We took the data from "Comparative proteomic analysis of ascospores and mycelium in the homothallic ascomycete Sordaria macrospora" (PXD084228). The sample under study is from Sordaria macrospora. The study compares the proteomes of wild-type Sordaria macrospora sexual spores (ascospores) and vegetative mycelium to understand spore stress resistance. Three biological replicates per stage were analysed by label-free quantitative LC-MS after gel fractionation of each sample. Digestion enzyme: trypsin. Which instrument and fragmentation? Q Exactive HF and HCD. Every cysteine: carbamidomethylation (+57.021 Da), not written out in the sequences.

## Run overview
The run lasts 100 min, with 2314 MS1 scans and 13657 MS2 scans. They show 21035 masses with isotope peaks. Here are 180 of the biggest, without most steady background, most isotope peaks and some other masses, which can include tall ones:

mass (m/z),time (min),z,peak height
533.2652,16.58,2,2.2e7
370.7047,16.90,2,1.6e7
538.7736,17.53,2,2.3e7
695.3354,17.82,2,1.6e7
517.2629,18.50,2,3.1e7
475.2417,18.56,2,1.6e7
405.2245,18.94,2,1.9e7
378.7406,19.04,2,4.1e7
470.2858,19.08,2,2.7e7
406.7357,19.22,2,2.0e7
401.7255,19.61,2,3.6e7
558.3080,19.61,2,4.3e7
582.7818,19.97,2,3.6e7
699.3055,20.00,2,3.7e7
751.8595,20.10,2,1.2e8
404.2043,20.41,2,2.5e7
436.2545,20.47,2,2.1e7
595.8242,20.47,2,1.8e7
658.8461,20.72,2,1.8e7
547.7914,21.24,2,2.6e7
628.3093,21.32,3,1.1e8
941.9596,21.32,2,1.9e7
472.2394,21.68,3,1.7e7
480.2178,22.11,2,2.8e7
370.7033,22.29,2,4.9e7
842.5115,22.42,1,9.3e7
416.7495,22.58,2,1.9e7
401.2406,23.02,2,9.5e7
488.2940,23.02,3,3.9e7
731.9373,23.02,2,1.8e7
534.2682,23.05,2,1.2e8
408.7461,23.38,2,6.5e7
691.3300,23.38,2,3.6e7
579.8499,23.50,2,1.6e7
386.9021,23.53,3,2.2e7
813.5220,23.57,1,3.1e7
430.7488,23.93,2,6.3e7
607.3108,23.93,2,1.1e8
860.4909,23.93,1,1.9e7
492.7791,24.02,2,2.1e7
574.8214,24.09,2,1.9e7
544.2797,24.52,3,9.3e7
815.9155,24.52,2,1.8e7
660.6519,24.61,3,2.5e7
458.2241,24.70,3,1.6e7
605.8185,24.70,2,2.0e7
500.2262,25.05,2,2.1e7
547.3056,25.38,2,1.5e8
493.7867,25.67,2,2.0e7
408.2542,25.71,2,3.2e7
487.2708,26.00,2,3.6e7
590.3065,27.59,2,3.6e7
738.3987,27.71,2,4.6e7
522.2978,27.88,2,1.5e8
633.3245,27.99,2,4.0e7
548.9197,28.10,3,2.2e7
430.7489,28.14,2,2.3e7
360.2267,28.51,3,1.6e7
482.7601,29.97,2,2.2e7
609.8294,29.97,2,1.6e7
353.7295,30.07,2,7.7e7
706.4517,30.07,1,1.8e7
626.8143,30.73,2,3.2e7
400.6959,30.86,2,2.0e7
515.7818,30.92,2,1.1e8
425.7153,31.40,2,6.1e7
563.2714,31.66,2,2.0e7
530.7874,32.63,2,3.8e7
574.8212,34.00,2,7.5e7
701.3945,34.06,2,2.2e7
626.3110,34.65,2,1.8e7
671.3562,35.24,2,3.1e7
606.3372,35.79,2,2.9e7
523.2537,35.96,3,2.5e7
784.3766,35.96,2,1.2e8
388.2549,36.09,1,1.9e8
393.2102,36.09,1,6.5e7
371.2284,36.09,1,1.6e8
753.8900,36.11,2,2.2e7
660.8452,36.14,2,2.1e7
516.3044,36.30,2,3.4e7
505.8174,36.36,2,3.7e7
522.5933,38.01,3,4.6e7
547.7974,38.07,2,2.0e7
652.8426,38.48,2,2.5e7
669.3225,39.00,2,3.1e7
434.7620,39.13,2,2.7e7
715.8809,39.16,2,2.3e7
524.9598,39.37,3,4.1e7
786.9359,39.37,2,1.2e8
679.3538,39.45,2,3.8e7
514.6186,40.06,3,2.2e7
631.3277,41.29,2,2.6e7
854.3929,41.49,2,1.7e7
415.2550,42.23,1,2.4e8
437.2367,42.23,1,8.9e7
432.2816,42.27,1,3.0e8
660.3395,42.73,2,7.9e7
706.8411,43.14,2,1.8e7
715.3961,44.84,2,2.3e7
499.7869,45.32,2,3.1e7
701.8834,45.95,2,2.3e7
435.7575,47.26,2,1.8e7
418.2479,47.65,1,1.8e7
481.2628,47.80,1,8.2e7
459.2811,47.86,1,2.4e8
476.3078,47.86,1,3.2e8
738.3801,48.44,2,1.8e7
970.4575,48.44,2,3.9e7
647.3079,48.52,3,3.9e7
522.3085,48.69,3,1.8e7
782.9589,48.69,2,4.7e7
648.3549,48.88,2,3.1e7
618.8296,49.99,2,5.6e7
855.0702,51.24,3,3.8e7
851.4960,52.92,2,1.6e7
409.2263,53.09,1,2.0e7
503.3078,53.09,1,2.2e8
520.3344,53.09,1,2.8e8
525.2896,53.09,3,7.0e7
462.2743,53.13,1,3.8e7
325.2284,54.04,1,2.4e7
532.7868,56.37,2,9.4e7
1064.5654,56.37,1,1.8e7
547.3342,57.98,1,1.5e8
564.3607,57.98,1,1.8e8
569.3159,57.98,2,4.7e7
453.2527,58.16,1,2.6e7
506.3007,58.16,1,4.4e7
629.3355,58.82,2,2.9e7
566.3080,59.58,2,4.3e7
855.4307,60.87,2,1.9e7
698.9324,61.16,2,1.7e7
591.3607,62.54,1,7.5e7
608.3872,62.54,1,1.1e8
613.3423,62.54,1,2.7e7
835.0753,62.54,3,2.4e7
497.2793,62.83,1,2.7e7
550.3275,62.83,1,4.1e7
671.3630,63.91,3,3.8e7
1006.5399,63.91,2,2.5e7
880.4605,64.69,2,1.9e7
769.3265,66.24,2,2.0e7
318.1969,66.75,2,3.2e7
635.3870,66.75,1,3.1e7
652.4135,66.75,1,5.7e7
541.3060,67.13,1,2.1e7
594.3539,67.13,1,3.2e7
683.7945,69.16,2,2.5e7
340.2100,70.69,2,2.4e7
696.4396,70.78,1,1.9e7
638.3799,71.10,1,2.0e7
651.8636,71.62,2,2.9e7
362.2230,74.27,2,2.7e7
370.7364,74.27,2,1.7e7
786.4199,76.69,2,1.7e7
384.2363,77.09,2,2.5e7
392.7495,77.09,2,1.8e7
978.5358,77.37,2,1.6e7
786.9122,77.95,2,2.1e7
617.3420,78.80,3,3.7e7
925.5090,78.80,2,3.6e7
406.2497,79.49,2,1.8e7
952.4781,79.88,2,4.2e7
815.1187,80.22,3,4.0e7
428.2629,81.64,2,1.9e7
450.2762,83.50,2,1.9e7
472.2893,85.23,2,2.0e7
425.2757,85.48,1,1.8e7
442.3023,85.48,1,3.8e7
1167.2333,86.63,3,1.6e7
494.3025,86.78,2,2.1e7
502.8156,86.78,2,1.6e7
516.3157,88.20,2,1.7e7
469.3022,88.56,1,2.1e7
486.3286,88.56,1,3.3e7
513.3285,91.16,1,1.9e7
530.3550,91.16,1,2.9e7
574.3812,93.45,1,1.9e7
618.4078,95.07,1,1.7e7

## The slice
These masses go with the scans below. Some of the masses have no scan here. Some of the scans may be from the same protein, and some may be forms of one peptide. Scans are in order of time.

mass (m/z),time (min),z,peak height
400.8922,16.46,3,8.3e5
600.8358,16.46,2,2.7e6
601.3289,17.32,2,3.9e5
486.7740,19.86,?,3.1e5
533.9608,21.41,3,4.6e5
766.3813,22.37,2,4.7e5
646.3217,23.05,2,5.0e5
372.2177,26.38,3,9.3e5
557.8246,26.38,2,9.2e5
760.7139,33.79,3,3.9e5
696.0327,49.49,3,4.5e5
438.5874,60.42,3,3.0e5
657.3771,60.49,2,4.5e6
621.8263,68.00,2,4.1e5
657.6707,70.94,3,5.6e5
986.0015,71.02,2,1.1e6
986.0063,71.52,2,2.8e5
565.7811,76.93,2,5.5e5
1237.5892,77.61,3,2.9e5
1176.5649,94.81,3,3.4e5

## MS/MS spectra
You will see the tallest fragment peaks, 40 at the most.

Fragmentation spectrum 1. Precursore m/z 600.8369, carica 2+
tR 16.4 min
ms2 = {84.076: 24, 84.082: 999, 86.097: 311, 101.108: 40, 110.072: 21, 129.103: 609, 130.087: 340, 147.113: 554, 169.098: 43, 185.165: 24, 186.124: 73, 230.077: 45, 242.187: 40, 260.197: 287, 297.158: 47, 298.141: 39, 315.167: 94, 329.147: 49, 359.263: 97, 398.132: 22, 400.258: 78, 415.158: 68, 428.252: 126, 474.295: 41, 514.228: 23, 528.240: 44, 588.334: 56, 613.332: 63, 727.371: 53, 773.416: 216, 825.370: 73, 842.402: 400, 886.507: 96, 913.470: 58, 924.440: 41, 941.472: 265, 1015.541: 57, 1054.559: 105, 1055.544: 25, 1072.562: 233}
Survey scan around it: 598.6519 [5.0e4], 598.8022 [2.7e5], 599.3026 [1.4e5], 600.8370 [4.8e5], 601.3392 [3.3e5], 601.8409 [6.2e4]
Marked peaks: imm(K-NH3) = 84.082 | imm(L/I) = 86.097 | a1 = 101.108 | y1-H2O = 129.103 | y1-NH3 = 130.087 | y1 = 147.113 | b2-NH3 = 169.098 | b2 = 186.124 | internal ND = 230.077 | y2-H2O = 242.187 | y2 = 260.197 | b3-H2O = 297.158 | b3-NH3 = 298.141 | b3 = 315.167 | internal NDV = 329.147 | y3 = 359.263 | a4 = 400.258 | internal GQND = 415.158 | b4 = 428.252 | y4 = 474.295 | y5 = 588.334 | b6 = 613.332 | b7 = 727.371 | y7 = 773.416 | b8-NH3 = 825.370 | b8 = 842.402 | y8 = 886.507 | a9 = 913.470 | b9-NH3 = 924.440 | b9 = 941.472 | y9 = 1015.541 | b10 = 1054.559 | y10-NH3 = 1055.544 | y10 = 1072.562
Matches: {"KGELGQNDVIK": "99%"}

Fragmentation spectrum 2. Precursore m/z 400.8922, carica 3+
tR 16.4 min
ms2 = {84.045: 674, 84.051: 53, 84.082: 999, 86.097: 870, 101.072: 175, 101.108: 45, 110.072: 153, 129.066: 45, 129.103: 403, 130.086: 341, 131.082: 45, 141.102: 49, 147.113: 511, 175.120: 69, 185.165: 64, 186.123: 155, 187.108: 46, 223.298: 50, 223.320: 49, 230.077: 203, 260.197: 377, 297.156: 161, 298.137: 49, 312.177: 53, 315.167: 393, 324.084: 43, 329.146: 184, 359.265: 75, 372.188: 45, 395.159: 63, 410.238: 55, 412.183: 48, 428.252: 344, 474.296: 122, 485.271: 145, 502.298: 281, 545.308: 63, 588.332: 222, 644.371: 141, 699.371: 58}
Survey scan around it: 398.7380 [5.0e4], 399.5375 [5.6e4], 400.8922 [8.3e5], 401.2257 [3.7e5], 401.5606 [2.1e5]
The same neutral mass as scan 1, in a different charge state and at about the same time. Shared peaks include that scan's b2, b3, b4, y1, y2, y3, y4 and y5.
Marked peaks: imm(E-H2O) = 84.045 | imm(K-NH3) = 84.082 | imm(L/I) = 86.097 | imm(Q) = 101.072 | a1 = 101.108 | y1-H2O = 129.103 | y1-NH3 = 130.086 | y1 = 147.113 | b2 = 186.123 | internal ND = 230.077 | y2 = 260.197 | b3-H2O = 297.156 | b3-NH3 = 298.137 | b3 = 315.167 | internal NDV = 329.146 | y3 = 359.265 | b4-H2O = 410.238 | b4 = 428.252 | y4 = 474.296 | b5 = 485.271 | y5 = 588.332 | y6-NH3 = 699.371
Matches: {"KGELGQNDVIK": "99%"}

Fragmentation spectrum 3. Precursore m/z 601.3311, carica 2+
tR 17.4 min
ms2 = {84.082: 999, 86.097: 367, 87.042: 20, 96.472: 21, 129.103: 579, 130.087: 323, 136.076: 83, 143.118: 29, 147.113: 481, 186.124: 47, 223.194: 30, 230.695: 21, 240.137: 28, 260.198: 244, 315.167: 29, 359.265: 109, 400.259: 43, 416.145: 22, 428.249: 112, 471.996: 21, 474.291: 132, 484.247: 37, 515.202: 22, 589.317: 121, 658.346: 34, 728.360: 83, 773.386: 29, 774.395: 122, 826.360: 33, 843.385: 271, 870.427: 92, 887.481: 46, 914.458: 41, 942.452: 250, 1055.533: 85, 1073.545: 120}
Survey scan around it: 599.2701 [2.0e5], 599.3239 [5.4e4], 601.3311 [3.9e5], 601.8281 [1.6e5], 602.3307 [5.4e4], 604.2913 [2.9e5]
Against scan 1, this peptide measures about 0.99 Da heavier. Recurring here: that scan's b2, b3, b4, y1, y2, y3 and y4. Shifted by that mass: scan 1's b7 to 728.360, b8 to 843.385, b9 to 942.452, b10 to 1055.533, y5 to 589.317.
Marked peaks: imm(K-NH3) = 84.082 | imm(L/I) = 86.097 | y1-H2O = 129.103 | y1-NH3 = 130.087 | y1 = 147.113 | b2 = 186.124 | y2 = 260.198 | b3 = 315.167 | y3 = 359.265 | b4 = 428.249 | y4 = 474.291 | y5 = 589.317 | b7 = 728.360 | y7 = 774.395 | b8-NH3 = 826.360 | b8 = 843.385 | y8 = 887.481 | a9 = 914.458 | b9 = 942.452 | b10 = 1055.533 | y10 = 1073.545
Matches: {"KGELGQN(deam)DVIK": "99%"}

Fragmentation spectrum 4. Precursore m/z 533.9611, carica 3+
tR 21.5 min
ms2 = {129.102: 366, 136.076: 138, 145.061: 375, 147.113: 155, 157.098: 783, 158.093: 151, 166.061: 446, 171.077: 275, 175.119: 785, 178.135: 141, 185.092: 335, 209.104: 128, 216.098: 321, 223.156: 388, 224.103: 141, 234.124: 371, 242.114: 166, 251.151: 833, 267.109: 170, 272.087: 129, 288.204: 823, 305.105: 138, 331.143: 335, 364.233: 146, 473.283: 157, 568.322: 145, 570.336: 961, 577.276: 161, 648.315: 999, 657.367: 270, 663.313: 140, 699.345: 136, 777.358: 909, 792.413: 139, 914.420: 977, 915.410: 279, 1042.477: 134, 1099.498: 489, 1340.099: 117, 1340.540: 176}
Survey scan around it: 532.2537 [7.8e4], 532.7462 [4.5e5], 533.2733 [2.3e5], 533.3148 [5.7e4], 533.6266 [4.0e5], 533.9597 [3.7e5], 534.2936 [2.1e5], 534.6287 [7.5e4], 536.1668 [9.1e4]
Marked peaks: y1-H2O = 129.102 | y1 = 147.113 | a2 = 223.156 | b2 = 251.151 | b3 = 364.233 | y6 = 568.322 | y8 = 792.413
Matches: {"LHLCGLISHGGVHAK with an M+1 precursor": "90%"}

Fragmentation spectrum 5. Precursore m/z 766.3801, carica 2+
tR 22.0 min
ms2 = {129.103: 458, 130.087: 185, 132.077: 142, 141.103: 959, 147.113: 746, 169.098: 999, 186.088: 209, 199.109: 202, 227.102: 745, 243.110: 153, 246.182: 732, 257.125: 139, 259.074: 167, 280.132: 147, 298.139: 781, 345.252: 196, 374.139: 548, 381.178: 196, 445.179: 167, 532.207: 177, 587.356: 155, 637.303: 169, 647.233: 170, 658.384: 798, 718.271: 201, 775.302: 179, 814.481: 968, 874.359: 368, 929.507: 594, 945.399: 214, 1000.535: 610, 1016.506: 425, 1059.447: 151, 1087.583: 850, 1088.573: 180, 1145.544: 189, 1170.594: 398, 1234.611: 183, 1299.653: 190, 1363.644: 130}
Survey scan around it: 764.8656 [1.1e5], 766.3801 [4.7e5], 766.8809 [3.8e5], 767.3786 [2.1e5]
Marked peaks: y1-H2O = 129.103 | y1-NH3 = 130.087 | a2 = 141.103 | y1 = 147.113 | b2 = 169.098 | internal AN = 186.088 | internal PE-CO = 199.109 | internal PE = 227.102 | internal NQ = 243.110 | y2 = 246.182 | b3-H2O = 280.132 | b3 = 298.139 | y3 = 345.252 | internal PEM(ox) = 374.139 | b4-CH4SO = 381.178 | b4 = 445.179 | b5 = 532.207 | y5 = 587.356 | internal PEM(ox)SAD = 647.233 | y6 = 658.384 | b7 = 718.271 | b8 = 775.302 | y8 = 814.481 | b9 = 874.359 | y9 = 929.507 | b10 = 945.399 | y10 = 1000.535 | b11 = 1059.447 | y11 = 1087.583 | y12 = 1234.611 | y13-CH4SO = 1299.653 | y13 = 1363.644
Matches: {"APEM(ox)SADGVANQVVK": "99%"}

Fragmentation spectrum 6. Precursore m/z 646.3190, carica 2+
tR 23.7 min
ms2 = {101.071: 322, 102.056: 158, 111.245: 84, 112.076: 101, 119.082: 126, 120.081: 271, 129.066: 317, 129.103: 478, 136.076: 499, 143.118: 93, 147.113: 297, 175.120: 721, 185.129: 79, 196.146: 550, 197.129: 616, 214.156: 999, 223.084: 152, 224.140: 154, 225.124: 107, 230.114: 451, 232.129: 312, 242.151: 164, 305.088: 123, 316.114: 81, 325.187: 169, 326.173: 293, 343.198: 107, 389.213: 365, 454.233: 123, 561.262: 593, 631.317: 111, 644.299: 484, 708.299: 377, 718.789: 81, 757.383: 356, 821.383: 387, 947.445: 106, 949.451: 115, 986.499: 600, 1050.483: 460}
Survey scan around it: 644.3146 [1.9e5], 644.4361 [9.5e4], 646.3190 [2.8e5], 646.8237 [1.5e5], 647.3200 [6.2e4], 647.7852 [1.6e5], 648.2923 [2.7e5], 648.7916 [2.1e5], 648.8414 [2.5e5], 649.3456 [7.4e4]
Marked peaks: a1 = 101.071 | y1 = 175.120 | a2 = 214.156 | b2-H2O = 224.140 | b2-NH3 = 225.124 | internal TQ = 230.114 | b2 = 242.151 | b3-H2O = 325.187 | b3-NH3 = 326.173 | b3 = 343.198 | y3 = 389.213 | b4-NH3 = 454.233 | y5 = 561.262 | y6-CH4SO = 644.299 | y6 = 708.299 | y7-CH4SO = 757.383 | y7 = 821.383 | y8 = 949.451 | y9 = 1050.483
Matches: {"QITQLM(ox)GDVDR": "99%"}

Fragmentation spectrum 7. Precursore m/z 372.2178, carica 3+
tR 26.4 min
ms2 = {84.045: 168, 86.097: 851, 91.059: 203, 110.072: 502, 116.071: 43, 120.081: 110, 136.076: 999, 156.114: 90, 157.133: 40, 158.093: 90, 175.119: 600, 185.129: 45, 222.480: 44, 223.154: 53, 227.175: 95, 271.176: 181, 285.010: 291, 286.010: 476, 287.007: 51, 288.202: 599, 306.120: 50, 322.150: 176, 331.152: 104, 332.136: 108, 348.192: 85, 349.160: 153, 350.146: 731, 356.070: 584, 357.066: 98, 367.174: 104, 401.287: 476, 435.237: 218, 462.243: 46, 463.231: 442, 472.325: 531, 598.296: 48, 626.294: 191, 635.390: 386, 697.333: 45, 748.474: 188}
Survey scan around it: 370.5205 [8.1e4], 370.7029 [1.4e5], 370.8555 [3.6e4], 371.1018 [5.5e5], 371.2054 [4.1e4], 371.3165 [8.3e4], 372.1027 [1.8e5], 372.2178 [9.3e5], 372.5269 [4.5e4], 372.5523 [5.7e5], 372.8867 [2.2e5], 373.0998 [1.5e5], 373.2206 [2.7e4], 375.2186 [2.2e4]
Marked peaks: imm(Q-NH3) = 84.045 | imm(L/I) = 86.097 | imm(H) = 110.072 | imm(Y) = 136.076 | internal AL-CO = 157.133 | y1-NH3 = 158.093 | y1 = 175.119 | internal AL = 185.129 | internal LL = 227.175 | y2-NH3 = 271.176 | y2 = 288.202 | internal LYA = 348.192 | b3-H2O = 349.160 | b3-NH3 = 350.146 | b3 = 367.174 | y3 = 401.287 | b4-H2O = 462.243 | b4-NH3 = 463.231 | y4 = 472.325 | b5-NH3 = 626.294 | y5 = 635.390 | b6-NH3 = 697.333 | y6 = 748.474
Matches: {"QTHLYALLR": "99%"}

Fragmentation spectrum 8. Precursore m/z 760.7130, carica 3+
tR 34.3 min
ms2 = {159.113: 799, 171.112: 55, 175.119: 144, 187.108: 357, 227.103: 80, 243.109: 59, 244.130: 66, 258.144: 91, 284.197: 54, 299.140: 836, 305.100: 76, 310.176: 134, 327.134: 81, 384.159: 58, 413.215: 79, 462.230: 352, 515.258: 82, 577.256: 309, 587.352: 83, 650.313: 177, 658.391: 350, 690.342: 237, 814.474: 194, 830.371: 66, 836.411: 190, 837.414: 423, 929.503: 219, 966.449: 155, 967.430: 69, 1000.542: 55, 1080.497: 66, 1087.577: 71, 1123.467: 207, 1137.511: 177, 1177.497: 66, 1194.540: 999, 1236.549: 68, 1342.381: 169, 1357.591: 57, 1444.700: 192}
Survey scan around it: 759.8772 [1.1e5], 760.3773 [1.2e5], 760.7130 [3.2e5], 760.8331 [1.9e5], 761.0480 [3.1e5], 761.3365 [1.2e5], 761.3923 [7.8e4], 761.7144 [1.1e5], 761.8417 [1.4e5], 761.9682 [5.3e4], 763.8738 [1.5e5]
Compared with scan 5, the neutral mass is about 748.37 Da heavier. The peaks in common include scan 5's y5, y6, y8, y9, y10 and y11.
Marked peaks: a2 = 159.113 | b2 = 187.108 | b3 = 258.144 | internal VANQ = 413.215 | y5 = 587.352 | y6 = 658.391 | y8 = 814.474 | b8 = 836.411 | y9 = 929.503 | y10 = 1000.542 | y11 = 1087.577 | y14 = 1444.700
Matches: {"SVATYDKAPEMSADGVANQVVK": "90%"}
Probable co-eluting peptide: YYGGNEFIDASER [z=2] - y1 = 175.119 | b2 = 327.134 | y4 = 462.230 | y5 = 577.256 | y6 = 690.342 | y7 = 837.414 | y8 = 966.449 | y9 = 1080.497 | y10 = 1137.511 | y11 = 1194.540 | y12 = 1357.591

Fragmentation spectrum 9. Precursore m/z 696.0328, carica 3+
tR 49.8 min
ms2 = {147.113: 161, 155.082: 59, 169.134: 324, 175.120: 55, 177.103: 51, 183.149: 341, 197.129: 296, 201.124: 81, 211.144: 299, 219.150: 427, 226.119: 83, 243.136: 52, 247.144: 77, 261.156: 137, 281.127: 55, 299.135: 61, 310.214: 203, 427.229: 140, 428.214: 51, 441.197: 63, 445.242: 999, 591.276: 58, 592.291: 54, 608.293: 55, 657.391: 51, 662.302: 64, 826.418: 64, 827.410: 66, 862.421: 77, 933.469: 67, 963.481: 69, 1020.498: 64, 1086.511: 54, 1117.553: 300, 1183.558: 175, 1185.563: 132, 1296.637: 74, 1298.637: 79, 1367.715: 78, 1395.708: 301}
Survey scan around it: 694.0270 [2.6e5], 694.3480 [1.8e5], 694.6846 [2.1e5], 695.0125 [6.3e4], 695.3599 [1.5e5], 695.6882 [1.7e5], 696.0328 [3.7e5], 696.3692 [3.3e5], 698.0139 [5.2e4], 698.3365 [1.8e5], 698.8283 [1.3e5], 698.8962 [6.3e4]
Marked peaks: y1 = 147.113 | a2 = 219.150 | b2 = 247.144 | y2 = 261.156 | internal PSN-H2O = 281.127 | internal PSN = 299.135 | internal LVP = 310.214 | y4-H2O = 427.229 | y4-NH3 = 428.214 | y4 = 445.242 | y6 = 657.391
Matches: {"VFPLEVRDETQDLVPSNK": "90%"}

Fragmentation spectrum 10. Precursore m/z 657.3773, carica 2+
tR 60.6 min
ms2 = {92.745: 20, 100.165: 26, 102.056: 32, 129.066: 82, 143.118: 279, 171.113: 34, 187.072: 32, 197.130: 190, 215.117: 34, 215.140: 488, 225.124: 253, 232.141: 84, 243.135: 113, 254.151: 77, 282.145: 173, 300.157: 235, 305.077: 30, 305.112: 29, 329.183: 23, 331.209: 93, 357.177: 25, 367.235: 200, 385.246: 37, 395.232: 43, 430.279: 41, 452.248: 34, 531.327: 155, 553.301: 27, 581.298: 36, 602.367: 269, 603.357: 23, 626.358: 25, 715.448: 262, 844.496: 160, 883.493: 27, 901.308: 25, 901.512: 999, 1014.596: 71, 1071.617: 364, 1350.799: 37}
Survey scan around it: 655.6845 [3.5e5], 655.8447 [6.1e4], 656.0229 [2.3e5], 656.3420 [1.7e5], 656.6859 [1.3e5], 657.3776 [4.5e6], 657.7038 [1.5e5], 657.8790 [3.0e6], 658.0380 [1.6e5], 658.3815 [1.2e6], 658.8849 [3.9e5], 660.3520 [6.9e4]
Marked peaks: a1 = 102.056 | internal IG-CO = 143.118 | internal IG = 171.113 | internal GE = 187.072 | y2-NH3 = 215.117 | a2 = 215.140 | b2-H2O = 225.124 | y2 = 232.141 | b2 = 243.135 | b3-H2O = 282.145 | b3 = 300.157 | y3 = 331.209 | internal GIGE = 357.177 | internal LATV = 385.246 | b4-H2O = 395.232 | y4 = 430.279 | b5-H2O = 452.248 | y5 = 531.327 | b6-H2O = 581.298 | y6 = 602.367 | y7 = 715.448 | y8 = 844.496 | y9 = 901.512 | y10 = 1014.596 | y11 = 1071.617
Matches: {"EIGIGELATVVGR": "99%"}

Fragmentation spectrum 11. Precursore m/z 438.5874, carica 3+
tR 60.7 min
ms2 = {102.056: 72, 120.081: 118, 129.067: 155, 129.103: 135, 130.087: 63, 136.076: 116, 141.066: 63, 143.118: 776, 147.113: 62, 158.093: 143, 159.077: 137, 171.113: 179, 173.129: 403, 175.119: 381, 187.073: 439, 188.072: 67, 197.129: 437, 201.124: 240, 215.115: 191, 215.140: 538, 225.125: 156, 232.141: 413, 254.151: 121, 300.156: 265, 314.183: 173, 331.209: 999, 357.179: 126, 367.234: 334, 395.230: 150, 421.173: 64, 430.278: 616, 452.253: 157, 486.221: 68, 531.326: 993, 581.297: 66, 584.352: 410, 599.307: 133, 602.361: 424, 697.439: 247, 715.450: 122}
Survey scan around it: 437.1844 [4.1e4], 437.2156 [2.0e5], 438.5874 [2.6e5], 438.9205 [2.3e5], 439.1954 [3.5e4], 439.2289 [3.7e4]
The same neutral mass as scan 10, at another charge and at about the same time. Recurring here: scan 10's b3, y2, y3, y4, y5, y6 and y7.
Marked peaks: a1 = 102.056 | internal IG-CO = 143.118 | y1-NH3 = 158.093 | internal GE-CO = 159.077 | internal IG = 171.113 | internal TV-CO = 173.129 | y1 = 175.119 | internal GE = 187.073 | internal TV = 201.124 | y2-NH3 = 215.115 | a2 = 215.140 | b2-H2O = 225.125 | y2 = 232.141 | b3 = 300.156 | y3-NH3 = 314.183 | y3 = 331.209 | internal GIGE = 357.179 | b4-H2O = 395.230 | y4 = 430.278 | b5-H2O = 452.253 | y5 = 531.326 | b6-H2O = 581.297 | y6-H2O = 584.352 | b6 = 599.307 | y6 = 602.361 | y7-H2O = 697.439 | y7 = 715.450
Matches: {"EIGIGELATVVGR": "99%"}

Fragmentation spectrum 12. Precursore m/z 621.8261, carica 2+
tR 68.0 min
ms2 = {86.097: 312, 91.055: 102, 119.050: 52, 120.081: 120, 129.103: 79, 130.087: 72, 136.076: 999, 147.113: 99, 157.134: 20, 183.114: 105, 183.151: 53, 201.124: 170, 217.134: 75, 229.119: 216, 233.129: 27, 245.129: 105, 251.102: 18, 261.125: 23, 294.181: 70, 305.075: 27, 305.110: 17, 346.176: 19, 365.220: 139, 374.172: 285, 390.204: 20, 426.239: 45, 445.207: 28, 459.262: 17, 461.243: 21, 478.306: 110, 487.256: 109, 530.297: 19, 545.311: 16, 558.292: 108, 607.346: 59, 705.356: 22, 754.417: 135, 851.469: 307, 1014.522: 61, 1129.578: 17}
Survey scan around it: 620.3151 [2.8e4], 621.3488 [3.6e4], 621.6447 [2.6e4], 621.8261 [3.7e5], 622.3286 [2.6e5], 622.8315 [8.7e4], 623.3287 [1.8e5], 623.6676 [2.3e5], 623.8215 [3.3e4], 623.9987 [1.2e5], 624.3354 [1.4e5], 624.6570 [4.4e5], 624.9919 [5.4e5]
Marked peaks: imm(L/I) = 86.097 | imm(F) = 120.081 | y1-H2O = 129.103 | y1-NH3 = 130.087 | imm(Y) = 136.076 | y1 = 147.113 | a2 = 201.124 | internal PF-CO = 217.134 | b2 = 229.119 | internal YP-CO = 233.129 | internal PF = 245.129 | internal YP = 261.125 | y2 = 294.181 | y3 = 365.220 | b3-H2O = 374.172 | internal FEI = 390.204 | y7++ = 426.239 | internal FEIA = 461.243 | y4 = 478.306 | internal PFEI = 487.256 | internal PFEIA = 558.292 | y5 = 607.346 | y6 = 754.417 | y7 = 851.469
Matches: {"LDYPFEIAFK": "99%"}

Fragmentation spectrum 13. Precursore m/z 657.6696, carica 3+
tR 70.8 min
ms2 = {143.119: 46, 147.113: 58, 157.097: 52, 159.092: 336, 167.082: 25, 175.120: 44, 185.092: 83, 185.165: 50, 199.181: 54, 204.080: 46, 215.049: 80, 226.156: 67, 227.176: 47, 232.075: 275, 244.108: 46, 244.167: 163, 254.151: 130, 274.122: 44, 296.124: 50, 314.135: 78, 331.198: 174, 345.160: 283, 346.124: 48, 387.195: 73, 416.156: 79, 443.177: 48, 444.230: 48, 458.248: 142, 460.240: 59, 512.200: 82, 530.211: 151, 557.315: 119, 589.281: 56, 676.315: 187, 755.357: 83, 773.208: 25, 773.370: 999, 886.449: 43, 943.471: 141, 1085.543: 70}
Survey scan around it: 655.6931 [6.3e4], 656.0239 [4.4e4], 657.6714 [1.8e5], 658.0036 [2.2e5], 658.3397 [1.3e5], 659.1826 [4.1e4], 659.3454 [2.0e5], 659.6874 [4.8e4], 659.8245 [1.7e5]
Marked peaks: y1 = 147.113 | y3-H2O++ = 157.097 | imm(W) = 159.092 | internal PS-H2O = 167.082 | internal PS = 185.092 | internal LI-CO = 199.181 | a2 = 204.080 | y2-H2O = 226.156 | internal LI = 227.176 | b2 = 232.075 | internal GW = 244.108 | y2 = 244.167 | internal CL = 274.122 | internal PSE-H2O = 296.124 | internal PSE = 314.135 | y3 = 331.198 | b3 = 345.160 | internal SEE = 346.124 | internal DGWG = 416.156 | internal PSEE = 443.177 | b4 = 458.248 | y4 = 460.240 | internal PSEES = 530.211 | b5 = 557.315 | y5 = 589.281 | y6 = 676.315 | y7-H2O = 755.357 | y7 = 773.370 | y8 = 886.449 | y9 = 943.471 | b10 = 1085.543
Matches: {"ACLIVIDGWGIPSEESPK": "99%"}

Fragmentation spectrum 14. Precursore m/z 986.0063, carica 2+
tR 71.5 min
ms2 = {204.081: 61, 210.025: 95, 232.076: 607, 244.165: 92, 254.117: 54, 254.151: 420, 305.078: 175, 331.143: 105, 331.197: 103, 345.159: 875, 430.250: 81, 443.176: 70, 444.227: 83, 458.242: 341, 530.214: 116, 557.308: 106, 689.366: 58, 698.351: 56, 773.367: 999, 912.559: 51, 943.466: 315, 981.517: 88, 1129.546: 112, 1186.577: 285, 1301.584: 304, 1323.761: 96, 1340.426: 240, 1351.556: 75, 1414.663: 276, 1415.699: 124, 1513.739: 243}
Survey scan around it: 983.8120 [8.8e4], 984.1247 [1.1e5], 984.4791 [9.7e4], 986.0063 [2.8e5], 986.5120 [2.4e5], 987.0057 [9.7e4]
Same neutral mass as scan 13, at another charge. Recurring here: scan 13's b2, b3, b4, b5, y2, y3, y7 and y9.
Marked peaks: a2 = 204.081 | b2 = 232.076 | y2 = 244.165 | y3 = 331.197 | b3 = 345.159 | a4 = 430.250 | internal PSEE = 443.176 | b4 = 458.242 | b5 = 557.308 | y7 = 773.367 | y9 = 943.466 | y10 = 1129.546 | y11 = 1186.577 | y12 = 1301.584 | y13 = 1414.663 | y14 = 1513.739
Matches: {"ACLIVIDGWGIPSEESPK": "99%"}

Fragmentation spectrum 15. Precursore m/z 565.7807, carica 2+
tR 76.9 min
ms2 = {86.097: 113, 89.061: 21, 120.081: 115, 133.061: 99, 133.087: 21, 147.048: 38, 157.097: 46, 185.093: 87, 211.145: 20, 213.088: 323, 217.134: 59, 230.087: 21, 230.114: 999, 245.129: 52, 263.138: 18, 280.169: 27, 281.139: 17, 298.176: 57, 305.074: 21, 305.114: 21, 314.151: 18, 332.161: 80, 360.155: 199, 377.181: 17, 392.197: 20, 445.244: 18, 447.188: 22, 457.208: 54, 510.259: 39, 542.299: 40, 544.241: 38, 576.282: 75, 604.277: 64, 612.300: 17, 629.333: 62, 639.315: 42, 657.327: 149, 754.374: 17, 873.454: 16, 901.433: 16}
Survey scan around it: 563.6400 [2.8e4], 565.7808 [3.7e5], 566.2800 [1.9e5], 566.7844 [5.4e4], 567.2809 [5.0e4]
Marked peaks: imm(L/I) = 86.097 | imm(F) = 120.081 | y1 = 133.061 | a2 = 157.097 | b2 = 185.093 | internal PL = 211.145 | y2-NH3 = 213.088 | internal FP-CO = 217.134 | y2 = 230.114 | internal FP = 245.129 | b3-H2O = 280.169 | b3 = 298.176 | y3-NH3 = 360.155 | y3 = 377.181 | internal FPF = 392.197 | y4-NH3 = 457.208 | b5 = 510.259 | y5-NH3 = 604.277 | a6 = 629.333 | b6-H2O = 639.315 | b6 = 657.327 | b7 = 754.374 | a8 = 873.454 | b8 = 901.433
Matches: {"SPLPDFPFPN": "99%"}

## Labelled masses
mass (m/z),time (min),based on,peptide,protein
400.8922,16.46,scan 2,KGELGQNDVIK,"2,3-bisphosphoglycerate-independent phosphoglycerate mutase (A0A8S9A4J1)"
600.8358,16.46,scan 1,KGELGQNDVIK,"2,3-bisphosphoglycerate-independent phosphoglycerate mutase (A0A8S9A4J1)"
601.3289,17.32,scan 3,KGELGQN(deam)DVIK,"2,3-bisphosphoglycerate-independent phosphoglycerate mutase (A0A8S9A4J1)"
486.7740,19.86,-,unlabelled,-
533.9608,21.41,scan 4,LHLCGLISHGGVHAK with an M+1 precursor,"2,3-bisphosphoglycerate-independent phosphoglycerate mutase (A0A8S9A4J1)"
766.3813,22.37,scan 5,APEM(ox)SADGVANQVVK,"2,3-bisphosphoglycerate-independent phosphoglycerate mutase (A0A8S9A4J1)"
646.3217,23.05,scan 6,QITQLM(ox)GDVDR,"2,3-bisphosphoglycerate-independent phosphoglycerate mutase (A0A8S9A4J1)"
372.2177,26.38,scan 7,QTHLYALLR,"2,3-bisphosphoglycerate-independent phosphoglycerate mutase (A0A8S9A4J1)"
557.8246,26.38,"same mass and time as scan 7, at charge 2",QTHLYALLR,"2,3-bisphosphoglycerate-independent phosphoglycerate mutase (A0A8S9A4J1)"
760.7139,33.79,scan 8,SVATYDKAPEMSADGVANQVVK,"2,3-bisphosphoglycerate-independent phosphoglycerate mutase (A0A8S9A4J1)"
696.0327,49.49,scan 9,VFPLEVRDETQDLVPSNK,"2,3-bisphosphoglycerate-independent phosphoglycerate mutase (A0A8S9A4J1)"
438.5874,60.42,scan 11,EIGIGELATVVGR,"2,3-bisphosphoglycerate-independent phosphoglycerate mutase (A0A8S9A4J1)"
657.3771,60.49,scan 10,EIGIGELATVVGR,"2,3-bisphosphoglycerate-independent phosphoglycerate mutase (A0A8S9A4J1)"
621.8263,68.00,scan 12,LDYPFEIAFK,"2,3-bisphosphoglycerate-independent phosphoglycerate mutase (A0A8S9A4J1)"
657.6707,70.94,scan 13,ACLIVIDGWGIPSEESPK,"2,3-bisphosphoglycerate-independent phosphoglycerate mutase (A0A8S9A4J1)"
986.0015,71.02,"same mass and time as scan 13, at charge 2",ACLIVIDGWGIPSEESPK,"2,3-bisphosphoglycerate-independent phosphoglycerate mutase (A0A8S9A4J1)"
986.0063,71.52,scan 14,ACLIVIDGWGIPSEESPK,"2,3-bisphosphoglycerate-independent phosphoglycerate mutase (A0A8S9A4J1)"
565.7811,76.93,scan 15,SPLPDFPFPN,"2,3-bisphosphoglycerate-independent phosphoglycerate mutase (A0A8S9A4J1)"
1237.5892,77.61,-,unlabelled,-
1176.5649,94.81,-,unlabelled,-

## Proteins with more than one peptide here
- Scans 1, 2, 3, 4, 5, 6, 7, 8, 9, 10, 11, 12, 13, 14 and 15: 11 peptides of 2,3-bisphosphoglycerate-independent phosphoglycerate mutase (SMACR_03693, A0A8S9A4J1). These scans cover residues 7-24, 93-103, 116-139, 178-190, 268-288, 299-308 and 350-389 of its 519 residues.